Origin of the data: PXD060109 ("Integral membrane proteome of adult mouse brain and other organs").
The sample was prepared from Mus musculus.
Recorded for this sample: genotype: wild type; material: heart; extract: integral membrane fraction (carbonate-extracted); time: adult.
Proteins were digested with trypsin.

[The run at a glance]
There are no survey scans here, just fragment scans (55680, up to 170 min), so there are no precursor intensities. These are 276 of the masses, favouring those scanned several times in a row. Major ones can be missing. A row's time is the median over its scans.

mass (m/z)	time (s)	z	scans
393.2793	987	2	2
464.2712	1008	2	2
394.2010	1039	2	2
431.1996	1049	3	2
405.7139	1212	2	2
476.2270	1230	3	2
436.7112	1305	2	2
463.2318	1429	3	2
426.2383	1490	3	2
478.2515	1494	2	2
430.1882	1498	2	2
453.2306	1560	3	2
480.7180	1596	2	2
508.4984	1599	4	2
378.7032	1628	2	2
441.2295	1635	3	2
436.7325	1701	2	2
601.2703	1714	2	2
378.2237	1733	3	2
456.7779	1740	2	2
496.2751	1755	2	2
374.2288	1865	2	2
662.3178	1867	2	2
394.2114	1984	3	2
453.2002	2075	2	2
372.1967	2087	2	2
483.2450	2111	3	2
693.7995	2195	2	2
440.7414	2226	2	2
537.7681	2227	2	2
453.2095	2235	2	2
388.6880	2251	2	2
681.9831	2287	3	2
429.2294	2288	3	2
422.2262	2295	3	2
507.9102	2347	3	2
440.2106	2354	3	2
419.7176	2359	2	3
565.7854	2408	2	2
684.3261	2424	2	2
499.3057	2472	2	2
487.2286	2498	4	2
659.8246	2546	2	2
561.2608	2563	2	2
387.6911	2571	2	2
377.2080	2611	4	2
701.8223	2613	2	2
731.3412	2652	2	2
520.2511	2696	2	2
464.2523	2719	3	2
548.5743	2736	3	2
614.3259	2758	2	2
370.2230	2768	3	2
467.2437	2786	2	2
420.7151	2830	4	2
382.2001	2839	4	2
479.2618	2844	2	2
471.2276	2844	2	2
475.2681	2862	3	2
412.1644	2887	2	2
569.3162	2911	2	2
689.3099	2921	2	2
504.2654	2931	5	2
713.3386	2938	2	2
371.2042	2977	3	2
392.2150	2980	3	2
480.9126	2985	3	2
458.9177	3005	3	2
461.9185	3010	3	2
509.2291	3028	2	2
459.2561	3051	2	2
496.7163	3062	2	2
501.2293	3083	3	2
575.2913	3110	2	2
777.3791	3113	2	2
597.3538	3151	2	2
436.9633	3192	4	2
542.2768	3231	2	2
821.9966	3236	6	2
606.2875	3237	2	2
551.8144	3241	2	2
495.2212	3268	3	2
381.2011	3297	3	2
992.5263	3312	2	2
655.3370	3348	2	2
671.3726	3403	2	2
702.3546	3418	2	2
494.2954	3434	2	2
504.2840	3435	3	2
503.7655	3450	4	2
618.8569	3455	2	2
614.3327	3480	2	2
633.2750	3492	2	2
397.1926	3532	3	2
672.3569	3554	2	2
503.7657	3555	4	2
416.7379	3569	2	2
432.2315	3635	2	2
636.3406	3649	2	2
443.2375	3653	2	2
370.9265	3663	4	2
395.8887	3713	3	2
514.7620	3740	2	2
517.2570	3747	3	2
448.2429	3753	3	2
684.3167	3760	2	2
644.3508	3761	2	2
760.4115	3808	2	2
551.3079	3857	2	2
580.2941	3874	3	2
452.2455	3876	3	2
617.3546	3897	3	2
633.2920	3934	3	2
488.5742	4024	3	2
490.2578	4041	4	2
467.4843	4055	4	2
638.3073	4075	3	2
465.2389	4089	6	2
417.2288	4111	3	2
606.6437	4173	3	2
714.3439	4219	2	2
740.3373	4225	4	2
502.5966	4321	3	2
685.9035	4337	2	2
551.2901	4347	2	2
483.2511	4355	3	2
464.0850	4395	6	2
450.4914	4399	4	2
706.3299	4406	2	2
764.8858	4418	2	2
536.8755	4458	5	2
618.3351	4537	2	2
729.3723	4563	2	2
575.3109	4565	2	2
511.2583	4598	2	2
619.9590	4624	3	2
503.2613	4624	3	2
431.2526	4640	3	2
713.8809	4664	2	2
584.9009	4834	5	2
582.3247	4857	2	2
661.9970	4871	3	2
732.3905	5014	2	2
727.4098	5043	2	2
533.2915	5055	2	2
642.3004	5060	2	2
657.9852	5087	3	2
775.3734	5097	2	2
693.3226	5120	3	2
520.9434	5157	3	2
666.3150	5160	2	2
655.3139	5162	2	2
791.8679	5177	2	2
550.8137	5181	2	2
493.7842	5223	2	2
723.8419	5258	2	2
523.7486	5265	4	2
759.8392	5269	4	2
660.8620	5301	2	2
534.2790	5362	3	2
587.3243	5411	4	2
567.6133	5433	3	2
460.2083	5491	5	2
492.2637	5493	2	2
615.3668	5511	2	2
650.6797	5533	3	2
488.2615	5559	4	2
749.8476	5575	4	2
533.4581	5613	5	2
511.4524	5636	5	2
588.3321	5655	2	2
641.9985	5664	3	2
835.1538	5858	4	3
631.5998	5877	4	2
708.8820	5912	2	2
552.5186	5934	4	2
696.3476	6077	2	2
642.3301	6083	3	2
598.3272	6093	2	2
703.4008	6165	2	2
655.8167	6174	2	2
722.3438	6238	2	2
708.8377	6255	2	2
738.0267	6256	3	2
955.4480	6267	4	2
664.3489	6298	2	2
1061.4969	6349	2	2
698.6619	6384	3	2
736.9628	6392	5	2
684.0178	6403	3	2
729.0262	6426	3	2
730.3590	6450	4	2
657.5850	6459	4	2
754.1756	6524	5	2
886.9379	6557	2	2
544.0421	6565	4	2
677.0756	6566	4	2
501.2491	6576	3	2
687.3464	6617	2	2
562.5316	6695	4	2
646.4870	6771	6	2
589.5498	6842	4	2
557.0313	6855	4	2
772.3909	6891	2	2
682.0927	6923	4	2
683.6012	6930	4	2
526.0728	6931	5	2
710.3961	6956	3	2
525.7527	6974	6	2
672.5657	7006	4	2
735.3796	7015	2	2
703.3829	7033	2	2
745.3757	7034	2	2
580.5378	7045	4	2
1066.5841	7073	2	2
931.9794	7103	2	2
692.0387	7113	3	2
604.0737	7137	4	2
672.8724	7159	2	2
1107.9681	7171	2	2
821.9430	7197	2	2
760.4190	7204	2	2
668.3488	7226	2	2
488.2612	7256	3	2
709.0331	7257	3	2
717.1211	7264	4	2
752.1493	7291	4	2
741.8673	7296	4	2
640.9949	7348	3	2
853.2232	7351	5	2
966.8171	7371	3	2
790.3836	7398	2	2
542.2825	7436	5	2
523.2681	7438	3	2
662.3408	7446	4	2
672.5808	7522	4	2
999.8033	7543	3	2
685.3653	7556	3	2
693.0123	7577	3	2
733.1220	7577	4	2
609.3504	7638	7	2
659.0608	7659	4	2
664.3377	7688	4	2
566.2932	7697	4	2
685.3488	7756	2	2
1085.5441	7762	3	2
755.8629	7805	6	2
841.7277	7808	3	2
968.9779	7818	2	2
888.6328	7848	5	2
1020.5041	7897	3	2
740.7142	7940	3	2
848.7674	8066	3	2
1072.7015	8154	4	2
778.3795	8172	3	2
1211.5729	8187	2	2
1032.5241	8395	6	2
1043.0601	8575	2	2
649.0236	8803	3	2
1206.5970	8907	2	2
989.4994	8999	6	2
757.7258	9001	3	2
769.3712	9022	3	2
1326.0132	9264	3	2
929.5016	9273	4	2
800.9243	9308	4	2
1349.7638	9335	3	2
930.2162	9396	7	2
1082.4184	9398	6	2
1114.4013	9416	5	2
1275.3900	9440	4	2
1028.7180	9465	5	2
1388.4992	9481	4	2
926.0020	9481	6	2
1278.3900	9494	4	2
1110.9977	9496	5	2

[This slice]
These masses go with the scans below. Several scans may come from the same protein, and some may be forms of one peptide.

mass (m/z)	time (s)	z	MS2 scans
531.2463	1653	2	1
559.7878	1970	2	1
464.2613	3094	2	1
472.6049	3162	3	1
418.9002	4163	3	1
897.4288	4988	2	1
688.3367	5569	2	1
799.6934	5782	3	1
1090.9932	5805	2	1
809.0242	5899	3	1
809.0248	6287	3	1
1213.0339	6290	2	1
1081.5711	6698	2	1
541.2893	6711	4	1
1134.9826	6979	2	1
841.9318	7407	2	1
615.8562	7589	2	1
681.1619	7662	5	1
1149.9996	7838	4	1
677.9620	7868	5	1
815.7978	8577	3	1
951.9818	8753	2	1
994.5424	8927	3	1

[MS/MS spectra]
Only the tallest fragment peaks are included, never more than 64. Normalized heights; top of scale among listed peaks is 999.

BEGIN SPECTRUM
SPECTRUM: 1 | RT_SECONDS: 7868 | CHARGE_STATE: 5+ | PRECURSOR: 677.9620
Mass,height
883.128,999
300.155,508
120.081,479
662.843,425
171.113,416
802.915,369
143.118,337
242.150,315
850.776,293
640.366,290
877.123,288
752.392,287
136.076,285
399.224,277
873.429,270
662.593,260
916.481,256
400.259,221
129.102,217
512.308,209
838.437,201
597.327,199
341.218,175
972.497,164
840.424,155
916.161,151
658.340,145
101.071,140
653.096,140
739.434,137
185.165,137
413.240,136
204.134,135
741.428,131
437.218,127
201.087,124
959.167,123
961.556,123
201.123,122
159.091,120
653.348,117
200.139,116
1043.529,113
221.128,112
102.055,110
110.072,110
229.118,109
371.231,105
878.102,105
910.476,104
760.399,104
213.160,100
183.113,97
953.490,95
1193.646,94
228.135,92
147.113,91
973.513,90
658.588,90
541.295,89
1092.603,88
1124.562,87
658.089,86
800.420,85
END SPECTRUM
Peptide: VAEVLQVPPMRVYEVATFYTMYNRKPVGK
Confidence in the match: 99%
Assigned peaks: 101.071 imm. Q, 102.055 imm. E, 120.081 imm. F, 129.102 y1-H2O, 136.076 imm. Y, 143.118 a2, 147.113 y1, 171.113 b2, 185.165 internal VL-CO, 200.139 internal QV-CO, 201.087 internal AE, 201.123 internal EV-CO, 204.134 y2, 213.160 internal VL, 228.135 internal QV, 229.118 internal EV, 242.150 internal LQ, 300.155 b3, 341.218 internal VLQ, 371.231 a4, 399.224 b4, 400.259 y4, 413.240 internal AEVL, 512.308 b5, 597.327 y10++, 640.366 b6, 739.434 b7, 752.392 y12++, 802.915 y13++, 838.437 y14++, 850.776 y21+++, 883.128 y22+++, 953.490 b24+++, 961.556 y8, 1092.603 y9, 1193.646 y10

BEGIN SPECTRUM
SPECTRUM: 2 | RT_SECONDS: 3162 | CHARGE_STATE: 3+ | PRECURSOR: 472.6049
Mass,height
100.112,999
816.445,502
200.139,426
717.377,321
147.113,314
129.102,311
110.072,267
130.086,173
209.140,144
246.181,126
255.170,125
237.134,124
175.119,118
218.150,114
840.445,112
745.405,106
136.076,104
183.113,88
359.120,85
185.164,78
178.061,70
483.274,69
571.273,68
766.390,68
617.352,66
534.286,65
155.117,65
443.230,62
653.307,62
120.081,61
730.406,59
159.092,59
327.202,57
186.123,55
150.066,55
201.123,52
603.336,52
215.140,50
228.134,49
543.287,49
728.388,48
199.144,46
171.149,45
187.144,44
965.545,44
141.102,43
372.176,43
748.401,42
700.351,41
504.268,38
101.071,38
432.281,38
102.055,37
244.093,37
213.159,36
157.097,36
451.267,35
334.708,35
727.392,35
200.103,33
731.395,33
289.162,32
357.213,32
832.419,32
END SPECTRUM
Peptide: HVITPEAHVTLAK
Confidence in the match: 99%
Assigned peaks: 102.055 imm. E, 110.072 imm. H, 129.102 y1-H2O, 130.086 y1-NH3, 147.113 y1, 200.139 y2-H2O, 201.123 y2-NH3, 209.140 a2, 218.150 y2, 237.134 b2, 334.708 y6++, 432.281 y4, 443.230 b8++, 451.267 b4, 483.274 y9++, 534.286 b10-H2O++, 543.287 b10++, 748.401 b7, 965.545 y9

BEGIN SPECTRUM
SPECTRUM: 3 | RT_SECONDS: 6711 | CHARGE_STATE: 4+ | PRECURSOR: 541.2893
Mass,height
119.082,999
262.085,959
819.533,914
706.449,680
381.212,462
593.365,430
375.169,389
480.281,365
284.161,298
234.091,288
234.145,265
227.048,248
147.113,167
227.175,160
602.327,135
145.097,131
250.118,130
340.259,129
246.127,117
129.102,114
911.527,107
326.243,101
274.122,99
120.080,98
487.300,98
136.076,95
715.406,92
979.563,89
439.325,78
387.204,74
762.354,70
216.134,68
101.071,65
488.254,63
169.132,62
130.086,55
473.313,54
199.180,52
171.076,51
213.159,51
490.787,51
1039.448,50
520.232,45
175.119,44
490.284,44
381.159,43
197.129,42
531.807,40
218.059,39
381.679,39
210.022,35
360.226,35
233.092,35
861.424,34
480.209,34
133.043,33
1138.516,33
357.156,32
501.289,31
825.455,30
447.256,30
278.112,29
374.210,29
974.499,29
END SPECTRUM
Peptide: NYPEGHQAAAVLPVLDLAQR
Confidence in the match: 90%
Assigned peaks: 101.071 imm. Q, 136.076 imm. Y, 175.119 y1, 250.118 a2, 278.112 b2, 357.156 b3-H2O, 374.210 y3, 375.169 b3, 447.256 y8-H2O++, 487.300 y4, 520.232 b10++, 602.327 y5, 715.406 y6, 911.527 y8, 1039.448 b10, 1138.516 b11

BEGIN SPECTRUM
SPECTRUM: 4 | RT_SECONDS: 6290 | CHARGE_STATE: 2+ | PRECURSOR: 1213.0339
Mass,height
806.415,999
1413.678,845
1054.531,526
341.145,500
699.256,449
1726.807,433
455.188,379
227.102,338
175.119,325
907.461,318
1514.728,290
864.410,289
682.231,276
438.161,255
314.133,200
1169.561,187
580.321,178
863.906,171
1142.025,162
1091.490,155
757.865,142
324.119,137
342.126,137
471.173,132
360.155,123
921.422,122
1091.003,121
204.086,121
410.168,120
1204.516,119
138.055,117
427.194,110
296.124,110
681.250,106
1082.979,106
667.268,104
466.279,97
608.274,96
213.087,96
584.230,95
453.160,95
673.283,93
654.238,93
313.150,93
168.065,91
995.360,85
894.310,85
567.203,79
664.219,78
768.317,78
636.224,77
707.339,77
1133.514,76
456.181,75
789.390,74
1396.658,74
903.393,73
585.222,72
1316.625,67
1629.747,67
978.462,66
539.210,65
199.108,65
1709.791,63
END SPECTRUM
Peptide: [+27.9949]-DTPENNPDTPFDFTPENYKR
Confidence in the match: 55%
Alternatives: DT[+27.9949]PENNPDTPFDFTPENYKR (30%); none of these (15%)
Assigned peaks for the first candidate: 175.119 y1, 199.108 internal TP, 213.087 internal PD, 227.102 internal PE, 314.133 a3, 324.119 b3-H2O, 341.145 internal PEN, 342.126 b3, 360.155 internal PFD, 410.168 internal FDF, 453.160 b4-H2O, 455.188 internal PENN, 466.279 y3, 471.173 b4, 567.203 b5-H2O, 580.321 y4, 585.222 b5, 608.274 internal PFDFT, 667.268 internal PENNPD, 673.283 internal PDTPFD, 681.250 b6-H2O, 682.231 b6-NH3, 699.256 b6, 707.339 y11++, 757.865 y12++, 789.390 y6-NH3, 806.415 y6, 863.906 y14++, 864.410 y14++ M+1, 894.310 b8-NH3, 907.461 y7, 995.360 b9-NH3, 1054.531 y8, 1091.003 y18++, 1169.561 y9, 1204.516 parent-NH3++, 1316.625 y10, 1396.658 y11-NH3, 1413.678 y11, 1514.728 y12, 1629.747 y13, 1709.791 y14-NH3, 1726.807 y14

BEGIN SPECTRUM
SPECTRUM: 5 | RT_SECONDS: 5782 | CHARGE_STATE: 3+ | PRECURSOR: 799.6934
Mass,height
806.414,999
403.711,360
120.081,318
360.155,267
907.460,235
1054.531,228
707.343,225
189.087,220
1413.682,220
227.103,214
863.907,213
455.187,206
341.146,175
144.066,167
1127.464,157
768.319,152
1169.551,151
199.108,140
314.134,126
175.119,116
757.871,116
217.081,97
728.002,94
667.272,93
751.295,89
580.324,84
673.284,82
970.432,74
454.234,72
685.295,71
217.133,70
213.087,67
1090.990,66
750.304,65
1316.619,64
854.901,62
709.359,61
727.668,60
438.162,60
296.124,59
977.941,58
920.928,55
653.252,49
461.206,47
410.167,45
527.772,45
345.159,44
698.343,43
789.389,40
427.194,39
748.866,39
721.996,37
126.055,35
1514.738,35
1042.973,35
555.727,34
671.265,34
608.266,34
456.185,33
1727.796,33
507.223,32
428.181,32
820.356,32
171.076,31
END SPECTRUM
Peptide: DTPENNPDTPFDFTPENYKR
Confidence in the match: 99%
Assigned peaks: 120.081 imm. F, 175.119 y1, 189.087 a2, 199.108 internal TP, 213.087 internal PD, 217.081 b2, 227.103 internal PE, 296.124 b3-H2O, 314.134 b3, 341.146 internal PEN, 360.155 internal PFD, 403.711 y6++, 428.181 internal NPDT, 454.234 y7++, 455.187 internal PENN, 461.206 internal DTPF, 507.223 internal PFDF, 527.772 y8++, 580.324 y4, 653.252 b6-H2O, 667.272 internal PENNPD, 671.265 b6, 673.284 internal PDTPFD, 698.343 y11-H2O++, 707.343 y11++, 709.359 y5, 727.668 y18+++, 728.002 y18+++ M+1, 748.866 y12-H2O++, 750.304 b7-H2O, 751.295 b7-NH3, 757.871 y12++, 768.319 b7, 789.389 y6-NH3, 806.414 y6, 854.901 y14-H2O++, 863.907 y14++, 907.460 y7, 920.928 y15++, 977.941 y16++, 1054.531 y8, 1090.990 y18++, 1169.551 y9, 1316.619 y10, 1413.682 y11, 1514.738 y12

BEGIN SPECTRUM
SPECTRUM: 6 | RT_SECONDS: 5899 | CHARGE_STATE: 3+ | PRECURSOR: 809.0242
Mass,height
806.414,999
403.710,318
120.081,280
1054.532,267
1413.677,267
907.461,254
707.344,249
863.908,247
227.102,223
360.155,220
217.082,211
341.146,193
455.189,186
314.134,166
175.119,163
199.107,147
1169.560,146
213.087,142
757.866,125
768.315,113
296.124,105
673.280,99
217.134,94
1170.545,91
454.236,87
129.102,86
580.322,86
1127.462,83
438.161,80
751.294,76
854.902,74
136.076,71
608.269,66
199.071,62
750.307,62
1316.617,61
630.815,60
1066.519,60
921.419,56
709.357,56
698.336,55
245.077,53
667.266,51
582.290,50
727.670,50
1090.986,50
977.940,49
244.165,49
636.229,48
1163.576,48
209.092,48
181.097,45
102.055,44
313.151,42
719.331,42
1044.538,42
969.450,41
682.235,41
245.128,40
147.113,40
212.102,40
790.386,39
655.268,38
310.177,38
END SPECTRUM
Peptide: [+27.9949]-DTPENNPDTPFDFTPENYKR
Confidence in the match: 40%
Alternatives: DT[+27.9949]PENNPDTPFDFTPENYKR (10%); none of these (50%)
Assigned peaks for the first candidate: 102.055 imm. E, 120.081 imm. F, 136.076 imm. Y, 175.119 y1, 181.097 internal TP-H2O, 199.107 internal TP, 209.092 internal PE-H2O, 212.102 internal NP, 213.087 internal PD, 217.082 a2, 217.134 internal PF-CO, 227.102 internal PE, 245.077 b2, 245.128 internal PF, 314.134 a3, 341.146 internal PEN, 360.155 internal PFD, 403.710 y6++, 454.236 y7++, 455.189 internal PENN, 580.322 y4, 608.269 internal PFDFT, 667.266 internal PENNPD, 673.280 internal PDTPFD, 682.235 b6-NH3, 698.336 y11-H2O++, 707.344 y11++, 709.357 y5, 727.670 y18+++, 757.866 y12++, 806.414 y6, 854.902 y14-H2O++, 863.908 y14++, 907.461 y7, 977.940 y16++, 1054.532 y8, 1090.986 y18++, 1169.560 y9, 1316.617 y10, 1413.677 y11

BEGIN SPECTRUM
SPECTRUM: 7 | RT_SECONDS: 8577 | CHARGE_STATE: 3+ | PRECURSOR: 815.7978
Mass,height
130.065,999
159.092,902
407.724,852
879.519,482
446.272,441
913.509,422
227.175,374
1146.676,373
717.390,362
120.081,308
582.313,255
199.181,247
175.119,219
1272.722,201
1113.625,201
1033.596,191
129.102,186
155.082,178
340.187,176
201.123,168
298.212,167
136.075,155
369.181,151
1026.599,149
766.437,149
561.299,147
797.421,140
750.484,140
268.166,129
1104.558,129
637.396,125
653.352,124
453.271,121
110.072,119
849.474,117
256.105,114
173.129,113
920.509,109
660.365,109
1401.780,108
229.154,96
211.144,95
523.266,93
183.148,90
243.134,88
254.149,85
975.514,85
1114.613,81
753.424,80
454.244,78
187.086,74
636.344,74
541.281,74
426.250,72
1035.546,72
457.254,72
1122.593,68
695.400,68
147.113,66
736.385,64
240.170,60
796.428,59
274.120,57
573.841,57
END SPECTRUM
Peptide: LLAPLELEPGLWSLVPGVDTVAR
Confidence in the match: 99%
Assigned peaks: 155.082 internal PG, 159.092 imm. W, 173.129 internal SL-CO, 175.119 y1, 183.148 internal PL-CO, 199.181 a2, 201.123 internal SL, 211.144 internal PL, 227.175 b2, 243.134 internal LE, 254.149 internal VPG, 256.105 internal WS-H2O, 268.166 internal PGL, 274.120 internal WS, 298.212 b3, 340.187 internal PLE, 407.724 y8++, 446.272 y4, 453.271 internal PLEL, 454.244 internal PGLW, 457.254 y9++, 561.299 y5, 582.313 internal PLELE, 637.396 b6, 660.365 y6, 717.390 y7, 750.484 b7, 796.428 y8-H2O, 797.421 y8-NH3, 879.519 b8, 913.509 y9, 1026.599 y10, 1033.596 b10, 1113.625 y11, 1146.676 b11, 1401.780 b13-H2O

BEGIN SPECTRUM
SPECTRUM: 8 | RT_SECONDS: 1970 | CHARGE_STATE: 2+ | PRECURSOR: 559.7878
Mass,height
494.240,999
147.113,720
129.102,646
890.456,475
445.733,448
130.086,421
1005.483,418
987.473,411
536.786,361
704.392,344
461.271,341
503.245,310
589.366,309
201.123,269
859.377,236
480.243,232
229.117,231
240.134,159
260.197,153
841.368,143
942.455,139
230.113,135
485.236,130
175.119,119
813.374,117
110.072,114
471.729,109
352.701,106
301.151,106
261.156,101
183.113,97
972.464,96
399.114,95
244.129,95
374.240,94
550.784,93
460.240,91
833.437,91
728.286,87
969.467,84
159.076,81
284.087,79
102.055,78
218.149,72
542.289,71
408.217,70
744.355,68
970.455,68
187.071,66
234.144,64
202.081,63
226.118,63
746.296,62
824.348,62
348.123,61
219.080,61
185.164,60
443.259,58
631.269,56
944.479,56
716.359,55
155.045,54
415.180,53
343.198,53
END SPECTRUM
Peptide: no peptide assigned

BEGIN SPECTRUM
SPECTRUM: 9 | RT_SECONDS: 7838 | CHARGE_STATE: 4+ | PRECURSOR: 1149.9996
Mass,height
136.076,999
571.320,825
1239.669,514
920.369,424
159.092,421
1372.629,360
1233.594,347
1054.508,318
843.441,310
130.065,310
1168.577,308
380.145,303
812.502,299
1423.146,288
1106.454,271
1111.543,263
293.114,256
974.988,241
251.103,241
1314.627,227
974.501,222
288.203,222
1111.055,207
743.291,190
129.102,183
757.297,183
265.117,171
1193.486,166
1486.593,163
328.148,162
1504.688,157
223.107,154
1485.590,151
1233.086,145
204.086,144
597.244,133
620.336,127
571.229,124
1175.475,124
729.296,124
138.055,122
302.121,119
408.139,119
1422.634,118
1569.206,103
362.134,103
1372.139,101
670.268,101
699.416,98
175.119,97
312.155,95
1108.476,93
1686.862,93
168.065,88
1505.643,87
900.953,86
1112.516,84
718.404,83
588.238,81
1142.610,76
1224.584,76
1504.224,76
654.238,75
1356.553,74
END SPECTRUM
Peptide: none found

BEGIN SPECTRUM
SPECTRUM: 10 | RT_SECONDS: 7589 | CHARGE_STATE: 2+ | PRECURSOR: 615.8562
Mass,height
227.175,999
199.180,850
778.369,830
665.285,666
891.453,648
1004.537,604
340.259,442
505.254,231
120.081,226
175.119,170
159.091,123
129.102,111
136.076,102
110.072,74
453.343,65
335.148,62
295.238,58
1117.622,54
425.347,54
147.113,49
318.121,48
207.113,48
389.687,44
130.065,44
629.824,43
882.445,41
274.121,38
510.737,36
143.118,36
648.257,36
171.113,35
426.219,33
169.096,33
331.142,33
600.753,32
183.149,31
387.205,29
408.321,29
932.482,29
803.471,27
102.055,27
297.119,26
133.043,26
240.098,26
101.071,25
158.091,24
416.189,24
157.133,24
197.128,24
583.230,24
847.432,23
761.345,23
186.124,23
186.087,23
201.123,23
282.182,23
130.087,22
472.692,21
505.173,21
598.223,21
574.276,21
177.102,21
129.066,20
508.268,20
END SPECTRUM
Peptide: LLLLLC[+57.0215]GIC[+57.0215]R
Confidence in the match: 99%
Assigned peaks: 133.043 imm. C(cam), 143.118 internal GI-CO, 158.091 y1-NH3, 171.113 internal GI, 175.119 y1, 199.180 a2, 227.175 b2, 274.121 internal LC[+57.0215], 318.121 y2-NH3, 331.142 internal LC[+57.0215]G, 335.148 y2, 340.259 b3, 387.205 internal LLC[+57.0215], 389.687 y6++, 425.347 a4, 453.343 b4, 505.254 y4, 648.257 y5-NH3, 665.285 y5, 761.345 y6-NH3, 778.369 y6, 891.453 y7, 1004.537 y8, 1117.622 y9

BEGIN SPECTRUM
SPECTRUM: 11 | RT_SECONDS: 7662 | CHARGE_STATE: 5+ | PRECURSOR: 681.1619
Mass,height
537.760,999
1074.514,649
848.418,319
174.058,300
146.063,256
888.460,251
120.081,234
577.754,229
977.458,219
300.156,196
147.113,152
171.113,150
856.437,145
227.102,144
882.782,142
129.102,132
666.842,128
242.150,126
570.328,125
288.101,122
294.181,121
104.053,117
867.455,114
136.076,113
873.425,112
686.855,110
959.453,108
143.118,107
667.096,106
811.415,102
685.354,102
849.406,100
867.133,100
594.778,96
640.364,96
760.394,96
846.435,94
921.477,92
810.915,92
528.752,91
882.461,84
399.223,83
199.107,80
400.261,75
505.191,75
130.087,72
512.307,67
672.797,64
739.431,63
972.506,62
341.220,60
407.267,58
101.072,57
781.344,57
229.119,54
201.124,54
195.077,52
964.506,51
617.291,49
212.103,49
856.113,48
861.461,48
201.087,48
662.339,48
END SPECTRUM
Compared with scan 1, the neutral mass is about 16.00 Da heavier. The peaks in common include that scan's b2, b3, b4, b5, b6, b7, y1 and y4. Shifted by that mass, divided by the ion's charge: scan 1's y12++ to 760.394, y13++ to 810.915, y14++ to 846.435, y21+++ to 856.113, y22+++ to 888.460.
Peptide: VAEVLQVPPMRVYEVATFYTM[+15.9949]YNRKPVGK
Confidence in the match: 90%
Assigned peaks: 101.072 imm. Q, 104.053 imm. M, 120.081 imm. F, 129.102 y1-H2O, 130.087 y1-NH3, 136.076 imm. Y, 143.118 a2, 147.113 y1, 171.113 b2, 294.181 internal VPP, 300.156 b3, 341.220 internal VLQ, 399.223 b4, 400.261 y4, 512.307 b5, 640.364 b6, 686.855 y11++, 739.431 b7, 760.394 y12++, 810.915 y13++, 811.415 y13++ M+1, 846.435 y14++, 856.113 y21+++, 888.460 y22+++, 921.477 y23+++

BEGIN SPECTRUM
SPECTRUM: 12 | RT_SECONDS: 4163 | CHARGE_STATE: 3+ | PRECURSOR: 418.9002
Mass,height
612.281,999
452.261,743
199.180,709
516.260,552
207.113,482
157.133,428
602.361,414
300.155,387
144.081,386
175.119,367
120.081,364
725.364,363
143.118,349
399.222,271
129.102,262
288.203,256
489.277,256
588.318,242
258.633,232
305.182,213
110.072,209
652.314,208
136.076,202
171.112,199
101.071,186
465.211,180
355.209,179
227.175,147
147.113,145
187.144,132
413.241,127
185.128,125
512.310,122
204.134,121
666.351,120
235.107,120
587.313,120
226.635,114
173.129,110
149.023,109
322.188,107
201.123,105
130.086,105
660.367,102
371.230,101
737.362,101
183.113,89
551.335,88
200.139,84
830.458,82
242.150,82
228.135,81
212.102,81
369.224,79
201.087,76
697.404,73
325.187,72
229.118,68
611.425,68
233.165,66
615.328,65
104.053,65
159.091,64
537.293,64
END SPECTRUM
Compared with scan 11, this peptide measures about 2147.09 Da lighter. Recurring here: scan 11's b2, b3, b4 and b5.
Peptide: VAEVLQVPPM[+15.9949]R
Confidence in the match: 99%
Assigned peaks: 101.071 imm. Q, 104.053 imm. M, 143.118 a2, 171.112 b2, 175.119 y1, 226.635 y4-CH4SO++, 258.633 y4++, 300.155 b3, 355.209 y3-CH4SO, 371.230 a4, 399.222 b4, 452.261 y4-CH4SO, 512.310 b5, 516.260 y4, 615.328 y5

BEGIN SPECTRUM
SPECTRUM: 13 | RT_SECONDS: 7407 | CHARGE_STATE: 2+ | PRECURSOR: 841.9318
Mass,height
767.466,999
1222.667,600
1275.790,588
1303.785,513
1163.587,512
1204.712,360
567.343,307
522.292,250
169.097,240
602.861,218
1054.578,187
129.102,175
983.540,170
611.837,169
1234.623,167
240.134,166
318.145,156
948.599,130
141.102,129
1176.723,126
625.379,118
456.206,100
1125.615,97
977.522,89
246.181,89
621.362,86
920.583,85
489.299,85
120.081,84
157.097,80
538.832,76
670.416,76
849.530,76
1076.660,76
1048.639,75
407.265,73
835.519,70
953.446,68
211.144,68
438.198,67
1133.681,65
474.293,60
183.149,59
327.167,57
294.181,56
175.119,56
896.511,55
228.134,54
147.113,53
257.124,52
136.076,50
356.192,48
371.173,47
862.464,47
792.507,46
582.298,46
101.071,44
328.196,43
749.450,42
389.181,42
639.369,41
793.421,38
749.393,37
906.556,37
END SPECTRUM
Peptide: FSTIAPLC[+57.0215]LTFQER
Confidence in the match: 90%
Assigned peaks: 101.071 imm. Q, 120.081 imm. F, 175.119 y1, 318.145 b3-H2O, 582.298 y9++, 793.421 y6, 953.446 y7, 1163.587 y9, 1234.623 y10
Probable co-eluting peptide: GVAGALRPLLQGAVPAASEPPVLDVK, 3+, precursor 842.49. Ions: 147.113 y1, 157.097 b2, 228.134 b3, 246.181 y2, 356.192 b5, 474.293 y4, 625.379 b7, 670.416 y6, 767.466 y7, 835.519 b9, 896.511 y8, 948.599 b10, 983.540 y9, 1054.578 y10, 1076.660 b11, 1125.615 y11, 1133.681 b12, 1204.712 b13, 1222.667 y12, 1303.785 b14

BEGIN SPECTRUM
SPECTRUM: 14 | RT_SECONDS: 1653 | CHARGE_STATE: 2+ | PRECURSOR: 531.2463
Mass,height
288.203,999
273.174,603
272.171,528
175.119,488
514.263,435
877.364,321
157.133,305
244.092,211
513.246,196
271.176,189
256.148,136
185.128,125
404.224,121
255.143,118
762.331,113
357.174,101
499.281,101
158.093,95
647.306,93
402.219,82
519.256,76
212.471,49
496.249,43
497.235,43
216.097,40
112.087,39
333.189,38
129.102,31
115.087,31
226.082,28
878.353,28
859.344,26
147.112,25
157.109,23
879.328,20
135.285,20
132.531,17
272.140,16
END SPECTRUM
Peptide: ALDDQDAGTR
Confidence in the match: 99%
Assigned peaks: 112.087 imm. R-NH3, 157.109 y1-H2O, 157.133 a2, 158.093 y1-NH3, 175.119 y1, 185.128 b2, 244.092 internal DAG, 333.189 y3, 404.224 y4, 519.256 y5, 647.306 y6, 762.331 y7, 859.344 y8-H2O, 877.364 y8

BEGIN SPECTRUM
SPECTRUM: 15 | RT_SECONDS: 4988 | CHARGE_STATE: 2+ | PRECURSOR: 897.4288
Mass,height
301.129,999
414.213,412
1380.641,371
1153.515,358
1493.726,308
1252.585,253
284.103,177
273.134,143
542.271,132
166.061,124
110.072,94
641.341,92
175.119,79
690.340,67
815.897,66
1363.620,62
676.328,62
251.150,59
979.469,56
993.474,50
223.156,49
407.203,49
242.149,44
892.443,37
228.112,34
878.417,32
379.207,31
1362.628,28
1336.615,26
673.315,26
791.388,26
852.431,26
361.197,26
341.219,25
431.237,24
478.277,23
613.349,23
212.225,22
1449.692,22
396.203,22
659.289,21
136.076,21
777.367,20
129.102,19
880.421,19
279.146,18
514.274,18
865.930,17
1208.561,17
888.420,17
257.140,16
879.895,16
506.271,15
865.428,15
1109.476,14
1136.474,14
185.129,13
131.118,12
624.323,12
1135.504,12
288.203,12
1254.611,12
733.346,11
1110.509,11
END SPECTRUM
Peptide: YHIQVC[+57.0215]TTTPC[+71.0371]MLR
Confidence in the match: 70%
Alternatives: none of these (30%)
Assigned peaks: 110.072 imm. H, 136.076 imm. Y, 175.119 y1, 223.156 internal HI-CO, 242.149 internal IQ, 251.150 internal HI, 273.134 a2, 288.203 y2, 301.129 b2, 341.219 internal IQV, 379.207 internal HIQ, 396.203 b3-H2O, 414.213 b3, 478.277 internal HIQV, 514.274 a4, 542.271 b4, 613.349 a5, 641.341 b5, 673.315 y5-NH3, 690.340 y5, 791.388 y6, 815.897 y13++, 888.420 parent-H2O++, 892.443 y7, 1135.504 y9-H2O, 1153.515 y9, 1252.585 y10, 1362.628 y11-H2O, 1363.620 y11-NH3, 1380.641 y11, 1493.726 y12

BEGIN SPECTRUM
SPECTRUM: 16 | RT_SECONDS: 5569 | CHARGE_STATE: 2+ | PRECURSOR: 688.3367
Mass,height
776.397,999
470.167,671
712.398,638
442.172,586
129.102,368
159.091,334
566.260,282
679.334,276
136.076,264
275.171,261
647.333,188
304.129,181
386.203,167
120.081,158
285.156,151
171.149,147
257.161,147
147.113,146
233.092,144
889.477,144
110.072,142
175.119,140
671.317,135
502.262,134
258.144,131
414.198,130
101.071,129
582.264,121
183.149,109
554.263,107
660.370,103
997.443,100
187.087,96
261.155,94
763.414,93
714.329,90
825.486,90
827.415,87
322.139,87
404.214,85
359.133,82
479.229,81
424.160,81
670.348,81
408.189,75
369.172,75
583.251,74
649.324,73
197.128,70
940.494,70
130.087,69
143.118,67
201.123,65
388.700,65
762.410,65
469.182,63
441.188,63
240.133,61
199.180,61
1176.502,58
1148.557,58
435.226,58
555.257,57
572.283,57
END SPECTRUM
Peptide: QN[+0.9840]GWLPISAM[+15.9949]NK
Confidence in the match: 98%
Assigned peaks: 101.071 a1, 129.102 y1-H2O, 130.087 y1-NH3, 147.113 y1, 159.091 imm. W, 261.155 y2, 359.133 internal N[+0.9840]GW, 388.700 y7++, 408.189 y3, 469.182 b4-H2O, 470.167 b4-NH3, 479.229 y4, 502.262 y5-CH4SO, 566.260 y5, 582.264 b5-H2O, 583.251 b5-NH3, 679.334 y6, 712.398 y7-CH4SO, 776.397 y7, 825.486 y8-CH4SO, 889.477 y8

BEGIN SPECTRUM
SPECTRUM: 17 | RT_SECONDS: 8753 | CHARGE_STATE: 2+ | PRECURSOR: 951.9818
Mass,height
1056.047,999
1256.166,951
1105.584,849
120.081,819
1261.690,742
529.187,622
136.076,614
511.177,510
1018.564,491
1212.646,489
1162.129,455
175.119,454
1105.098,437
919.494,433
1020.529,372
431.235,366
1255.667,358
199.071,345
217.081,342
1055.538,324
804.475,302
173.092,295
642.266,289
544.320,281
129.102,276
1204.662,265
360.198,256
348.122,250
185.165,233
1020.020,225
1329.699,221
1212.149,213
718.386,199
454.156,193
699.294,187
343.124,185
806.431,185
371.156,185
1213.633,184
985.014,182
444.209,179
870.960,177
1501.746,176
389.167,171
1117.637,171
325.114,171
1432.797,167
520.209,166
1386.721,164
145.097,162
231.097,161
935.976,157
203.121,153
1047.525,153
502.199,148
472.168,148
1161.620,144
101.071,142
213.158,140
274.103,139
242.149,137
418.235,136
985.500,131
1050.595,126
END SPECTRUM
Peptide: [-17.0265]-QSGSEGLGSVVDFLLANAR
Confidence in the match: 99%
Assigned peaks: 101.071 imm. Q, 120.081 imm. F, 175.119 y1, 199.071 b2, 274.103 internal GSE, 325.114 b4-H2O, 343.124 b4, 360.198 y3, 431.235 y4, 454.156 b5-H2O, 472.168 b5, 511.177 b6-H2O, 529.187 b6, 544.320 y5, 642.266 b7, 699.294 b8, 804.475 y7, 919.494 y8, 1018.564 y9, 1117.637 y10, 1204.662 y11, 1261.690 y12

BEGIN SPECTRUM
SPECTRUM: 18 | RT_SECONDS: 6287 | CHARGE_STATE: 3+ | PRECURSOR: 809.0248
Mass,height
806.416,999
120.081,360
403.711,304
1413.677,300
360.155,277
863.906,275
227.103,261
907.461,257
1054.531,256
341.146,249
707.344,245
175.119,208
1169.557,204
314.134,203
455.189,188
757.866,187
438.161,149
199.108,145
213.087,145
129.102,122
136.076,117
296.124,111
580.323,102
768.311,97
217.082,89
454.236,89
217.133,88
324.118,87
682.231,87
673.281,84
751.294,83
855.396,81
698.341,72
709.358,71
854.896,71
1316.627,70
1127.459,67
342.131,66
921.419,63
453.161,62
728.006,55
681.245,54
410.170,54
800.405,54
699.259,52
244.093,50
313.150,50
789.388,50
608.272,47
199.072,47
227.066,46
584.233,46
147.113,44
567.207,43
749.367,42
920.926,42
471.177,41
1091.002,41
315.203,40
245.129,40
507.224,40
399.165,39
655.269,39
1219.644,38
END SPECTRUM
Compared with scan 5, this peptide measures about 27.99 Da heavier. The peaks in common include that scan's y9, y10, y11, y11++, y12++, y14++, y15++ and y18++. Shifted by that mass: scan 5's b3 to 342.131, b6 to 699.259.
Peptide: [+27.9949]-DTPENNPDTPFDFTPENYKR
Confidence in the match: 60%
Alternatives: DT[+27.9949]PENNPDTPFDFTPENYKR (20%); none of these (20%)
Assigned peaks for the first candidate: 120.081 imm. F, 136.076 imm. Y, 175.119 y1, 199.108 internal TP, 213.087 internal PD, 217.082 a2, 217.133 internal PF-CO, 227.066 b2-H2O, 227.103 internal PE, 244.093 internal EN, 245.129 internal PF, 314.134 a3, 324.118 b3-H2O, 341.146 internal PEN, 342.131 b3, 360.155 internal PFD, 403.711 y6++, 410.170 internal FDF, 453.161 b4-H2O, 454.236 y7++, 455.189 internal PENN, 471.177 b4, 507.224 internal PFDF, 567.207 b5-H2O, 580.323 y4, 608.272 internal PFDFT, 673.281 internal PDTPFD, 681.245 b6-H2O, 682.231 b6-NH3, 698.341 y11-H2O++, 699.259 b6, 707.344 y11++, 709.358 y5, 757.866 y12++, 789.388 y6-NH3, 806.416 y6, 854.896 y14-H2O++, 855.396 y14-NH3++, 863.906 y14++, 907.461 y7, 920.926 y15++, 921.419 y15++ M+1, 1054.531 y8, 1091.002 y18++, 1169.557 y9, 1316.627 y10, 1413.677 y11

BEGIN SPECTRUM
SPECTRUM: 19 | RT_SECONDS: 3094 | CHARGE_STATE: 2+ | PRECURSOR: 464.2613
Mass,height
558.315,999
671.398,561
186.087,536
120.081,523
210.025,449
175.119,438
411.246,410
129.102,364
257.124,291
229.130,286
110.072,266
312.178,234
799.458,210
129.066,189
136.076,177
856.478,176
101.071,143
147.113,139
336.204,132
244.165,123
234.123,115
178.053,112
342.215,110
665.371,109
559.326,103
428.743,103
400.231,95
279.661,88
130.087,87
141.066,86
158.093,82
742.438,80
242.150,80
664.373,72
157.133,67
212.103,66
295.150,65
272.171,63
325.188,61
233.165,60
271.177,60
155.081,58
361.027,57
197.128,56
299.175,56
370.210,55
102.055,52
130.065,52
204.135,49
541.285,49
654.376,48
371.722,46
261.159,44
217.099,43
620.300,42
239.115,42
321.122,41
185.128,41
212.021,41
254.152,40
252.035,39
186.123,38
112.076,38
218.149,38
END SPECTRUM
Peptide: AGGALFVHR
Confidence in the match: 99%
Assigned peaks: 101.071 a2, 110.072 imm. H, 120.081 imm. F, 129.066 b2, 157.133 internal AL-CO, 158.093 a3, 175.119 y1, 185.128 internal AL, 186.087 b3, 229.130 a4, 233.165 internal LF-CO, 239.115 b4-H2O, 242.150 internal GAL, 257.124 b4, 261.159 internal LF, 279.661 y4++, 295.150 y2-NH3, 312.178 y2, 336.204 y5++, 342.215 a5, 370.210 b5, 371.722 y6++, 400.231 y7++, 411.246 y3, 428.743 y8++, 541.285 y4-NH3, 558.315 y4, 654.376 y5-NH3, 671.398 y5, 742.438 y6, 799.458 y7, 856.478 y8

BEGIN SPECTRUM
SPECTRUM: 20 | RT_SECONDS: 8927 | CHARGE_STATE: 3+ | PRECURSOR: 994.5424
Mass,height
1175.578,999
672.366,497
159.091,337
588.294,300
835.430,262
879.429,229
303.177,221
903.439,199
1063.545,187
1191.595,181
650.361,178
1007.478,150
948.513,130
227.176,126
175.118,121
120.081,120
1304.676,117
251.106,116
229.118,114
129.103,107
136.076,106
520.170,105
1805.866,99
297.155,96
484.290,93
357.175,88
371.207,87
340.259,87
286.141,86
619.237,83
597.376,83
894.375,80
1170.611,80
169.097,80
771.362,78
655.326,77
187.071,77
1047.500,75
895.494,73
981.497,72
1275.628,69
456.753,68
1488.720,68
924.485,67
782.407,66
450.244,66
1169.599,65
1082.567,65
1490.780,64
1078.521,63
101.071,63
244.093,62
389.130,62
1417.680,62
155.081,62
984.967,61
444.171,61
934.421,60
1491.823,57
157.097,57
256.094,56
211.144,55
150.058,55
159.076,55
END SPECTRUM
Peptide: LLLAWPLEGLASNLWLQDLYPVETAR
Confidence in the match: 90%
Assigned peaks: 101.071 imm. Q, 136.076 imm. Y, 159.091 imm. W, 175.118 y1, 227.176 b2, 340.259 b3, 357.175 internal LQD, 371.207 internal LAW, 484.290 internal LLAW, 597.376 b5, 672.366 y6, 835.430 y7, 948.513 y8, 1063.545 y9, 1191.595 y10, 1304.676 y11
Probable co-eluting peptide: DASDMVQFINSILDGTVPAQGGDSIFQR, 3+, precursor 994.48. Ions: 187.071 b2, 303.177 y2, 389.130 b4, 450.244 y3, 520.170 b5, 619.237 b6, 650.361 y5, 879.429 y8, 1078.521 y10, 1175.578 y11

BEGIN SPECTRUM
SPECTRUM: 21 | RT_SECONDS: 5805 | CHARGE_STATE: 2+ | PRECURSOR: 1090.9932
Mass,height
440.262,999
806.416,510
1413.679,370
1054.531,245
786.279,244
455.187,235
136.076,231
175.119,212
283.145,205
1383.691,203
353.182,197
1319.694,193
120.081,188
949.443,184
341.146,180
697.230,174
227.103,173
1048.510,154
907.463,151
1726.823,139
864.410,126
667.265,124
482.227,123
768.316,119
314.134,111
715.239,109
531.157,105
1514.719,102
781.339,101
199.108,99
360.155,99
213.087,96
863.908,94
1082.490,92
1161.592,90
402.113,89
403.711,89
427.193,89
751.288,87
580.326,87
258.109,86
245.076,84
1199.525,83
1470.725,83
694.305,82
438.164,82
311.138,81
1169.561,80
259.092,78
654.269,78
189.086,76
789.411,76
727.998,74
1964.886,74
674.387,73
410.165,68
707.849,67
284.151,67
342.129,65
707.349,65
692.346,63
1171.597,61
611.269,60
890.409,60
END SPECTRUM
Against scan 5, this peptide measures about 216.09 Da lighter. Shared peaks include scan 5's y6, y7, y8, y9, y11, y11++, y12 and y14++. Moved by the same mass: scan 5's b6 to 455.187 (b4 here).
Peptide: PENNPDTPFDFTPENYKR
Confidence in the match: 99%
Assigned peaks: 120.081 imm. F, 136.076 imm. Y, 175.119 y1, 199.108 a2, 213.087 internal PD, 227.103 b2, 314.134 internal PDT, 341.146 b3, 360.155 internal PFD, 427.193 a4, 438.164 b4-NH3, 455.187 b4, 580.326 y4, 667.265 b6, 707.349 y11++, 707.849 y11++ M+1, 751.288 b7-NH3, 768.316 b7, 806.416 y6, 863.908 y14++, 864.410 y14++ M+1, 907.463 y7, 1054.531 y8, 1082.490 parent-NH3++, 1169.561 y9, 1413.679 y11, 1514.719 y12, 1726.823 y14

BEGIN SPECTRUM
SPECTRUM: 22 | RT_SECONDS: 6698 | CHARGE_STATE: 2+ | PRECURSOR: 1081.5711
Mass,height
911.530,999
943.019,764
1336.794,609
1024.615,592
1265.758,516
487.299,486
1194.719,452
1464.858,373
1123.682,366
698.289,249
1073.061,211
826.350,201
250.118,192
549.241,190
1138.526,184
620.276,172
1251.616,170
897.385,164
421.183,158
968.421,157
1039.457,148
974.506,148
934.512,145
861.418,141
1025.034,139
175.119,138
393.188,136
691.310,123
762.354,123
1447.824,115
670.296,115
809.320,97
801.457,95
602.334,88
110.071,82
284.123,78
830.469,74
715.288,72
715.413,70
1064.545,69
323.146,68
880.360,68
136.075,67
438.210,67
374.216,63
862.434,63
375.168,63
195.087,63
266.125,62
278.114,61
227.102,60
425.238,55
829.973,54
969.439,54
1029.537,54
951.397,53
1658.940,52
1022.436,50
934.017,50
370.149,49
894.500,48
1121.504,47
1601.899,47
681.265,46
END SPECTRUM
Same neutral mass as scan 3, at another charge and at about the same time. Recurring here: scan 3's b3, b10, b11, y1, y3, y4, y6 and y8.
Peptide: NYPEGHQAAAVLPVLDLAQR
Confidence in the match: 99%
Assigned peaks: 110.071 imm. H, 136.075 imm. Y, 175.119 y1, 195.087 internal GH, 227.102 internal PE, 250.118 a2, 266.125 internal HQ, 278.114 b2, 284.123 internal PEG, 323.146 internal GHQ, 374.216 y3, 375.168 b3, 421.183 internal PEGH, 425.238 internal PVLD, 487.299 y4, 549.241 internal PEGHQ, 620.276 internal PEGHQA, 670.296 a6, 681.265 b6-NH3, 698.289 b6, 715.413 y6, 801.457 y15++, 809.320 b7-NH3, 826.350 b7, 829.973 y16++, 830.469 y16++ M+1, 880.360 b8-NH3, 894.500 y17++, 897.385 b8, 911.530 y8, 934.017 y18-H2O++, 934.512 y18-NH3++, 943.019 y18++, 951.397 b9-NH3, 968.421 b9, 1022.436 b10-NH3, 1024.615 y9, 1039.457 b10, 1073.061 parent-NH3++, 1121.504 b11-NH3, 1123.682 y10, 1138.526 b11, 1194.719 y11, 1251.616 b12, 1265.758 y12, 1336.794 y13, 1447.824 y14-NH3, 1464.858 y14, 1601.899 y15, 1658.940 y16

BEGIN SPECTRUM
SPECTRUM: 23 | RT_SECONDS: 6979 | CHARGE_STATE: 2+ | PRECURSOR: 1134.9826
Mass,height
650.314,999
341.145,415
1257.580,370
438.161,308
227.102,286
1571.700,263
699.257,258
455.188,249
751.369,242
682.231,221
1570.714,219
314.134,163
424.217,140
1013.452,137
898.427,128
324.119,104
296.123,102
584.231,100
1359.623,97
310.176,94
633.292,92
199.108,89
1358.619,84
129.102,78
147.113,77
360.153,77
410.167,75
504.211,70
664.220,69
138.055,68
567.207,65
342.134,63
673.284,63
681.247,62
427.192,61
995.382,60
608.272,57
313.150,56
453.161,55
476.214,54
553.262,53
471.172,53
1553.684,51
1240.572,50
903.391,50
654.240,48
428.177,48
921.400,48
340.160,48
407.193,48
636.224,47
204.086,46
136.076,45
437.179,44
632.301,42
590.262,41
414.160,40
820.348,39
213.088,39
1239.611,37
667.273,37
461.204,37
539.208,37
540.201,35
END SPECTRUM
Peptide: DT[+27.9949]PENNPDTPFDFTPENYK
Confidence in the match: 40%
Alternatives: [+27.9949]-DTPENNPDTPFDFTPENYK (35%); none of these (25%)
Assigned peaks for the first candidate: 129.102 y1-H2O, 136.076 imm. Y, 147.113 y1, 199.108 internal TP, 213.088 internal PD, 227.102 internal T[+27.9949]P, 310.176 y2, 314.134 a3, 324.119 b3-H2O, 341.145 internal PEN, 342.134 b3, 360.153 internal PFD, 407.193 y3-NH3, 424.217 y3, 428.177 internal NPDT, 453.161 b4-H2O, 455.188 internal PENN, 461.204 internal DTPF, 471.172 b4, 504.211 internal PENY, 553.262 y4, 567.207 b5-H2O, 608.272 internal PFDFT, 632.301 y5-H2O, 633.292 y5-NH3, 650.314 y5, 667.273 internal PENNPD, 673.284 internal PDTPFD, 681.247 b6-H2O, 682.231 b6-NH3, 699.257 b6, 751.369 y6, 898.427 y7, 1013.452 y8, 1257.580 y10, 1358.619 y11, 1359.623 y11 M+1, 1553.684 y13-NH3, 1570.714 y13

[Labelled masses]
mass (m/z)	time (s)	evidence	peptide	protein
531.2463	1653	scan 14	ALDDQDAGTR	Mief2
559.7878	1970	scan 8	unknown	-
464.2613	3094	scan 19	AGGALFVHR	Ndufv2
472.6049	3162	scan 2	HVITPEAHVTLAK	Mief2
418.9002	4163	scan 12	VAEVLQVPPM[+15.9949]R	Ndufv2
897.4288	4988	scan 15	YHIQVC[+57.0215]TTTPC[+71.0371]MLR (uncertain)	Ndufv2, if the peptide is right
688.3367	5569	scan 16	QN[+0.9840]GWLPISAM[+15.9949]NK	Ndufv2
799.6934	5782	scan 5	DTPENNPDTPFDFTPENYKR	Ndufv2
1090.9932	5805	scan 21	PENNPDTPFDFTPENYKR	Ndufv2
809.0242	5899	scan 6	[+27.9949]-DTPENNPDTPFDFTPENYKR (only a guess)	Ndufv2, if the peptide is right
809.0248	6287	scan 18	[+27.9949]-DTPENNPDTPFDFTPENYKR (uncertain)	Ndufv2, if the peptide is right
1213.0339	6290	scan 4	[+27.9949]-DTPENNPDTPFDFTPENYKR (site uncertain)	Ndufv2
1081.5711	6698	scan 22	NYPEGHQAAAVLPVLDLAQR	Ndufv2
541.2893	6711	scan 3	NYPEGHQAAAVLPVLDLAQR	Ndufv2
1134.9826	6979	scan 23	DT[+27.9949]PENNPDTPFDFTPENYK (only a guess)	Ndufv2, if the peptide is right
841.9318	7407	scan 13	FSTIAPLC[+57.0215]LTFQER	Mief2
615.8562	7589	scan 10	LLLLLC[+57.0215]GIC[+57.0215]R	Mief2
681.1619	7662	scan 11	VAEVLQVPPMRVYEVATFYTM[+15.9949]YNRKPVGK	Ndufv2
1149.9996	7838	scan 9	unknown	-
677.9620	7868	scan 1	VAEVLQVPPMRVYEVATFYTMYNRKPVGK	Ndufv2
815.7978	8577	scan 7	LLAPLELEPGLWSLVPGVDTVAR	Mief2
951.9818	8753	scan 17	[-17.0265]-QSGSEGLGSVVDFLLANAR	Mief2
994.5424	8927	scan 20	LLLAWPLEGLASNLWLQDLYPVETAR	Mief2

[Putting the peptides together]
- Scans 1, 3, 4, 5, 11, 12, 16, 19, 21 and 22: 7 peptides of NADH dehydrogenase [ubiquinone] flavoprotein 2, mitochondrial (Ndufv2, Q9D6J6). These scans cover residues 33-61 and 68-128 of its 248 residues. Scans 6, 15, 18 and 23 may belong here too.
- Scans 2, 7, 10, 13, 14, 17 and 20: 7 peptides of Mitochondrial dynamics protein MID49 (Mief2, Q5NCS9). These scans cover residues 11-29, 117-130, 138-150, 196-218, 316-341, 344-353 and 356-365 of its 454 residues.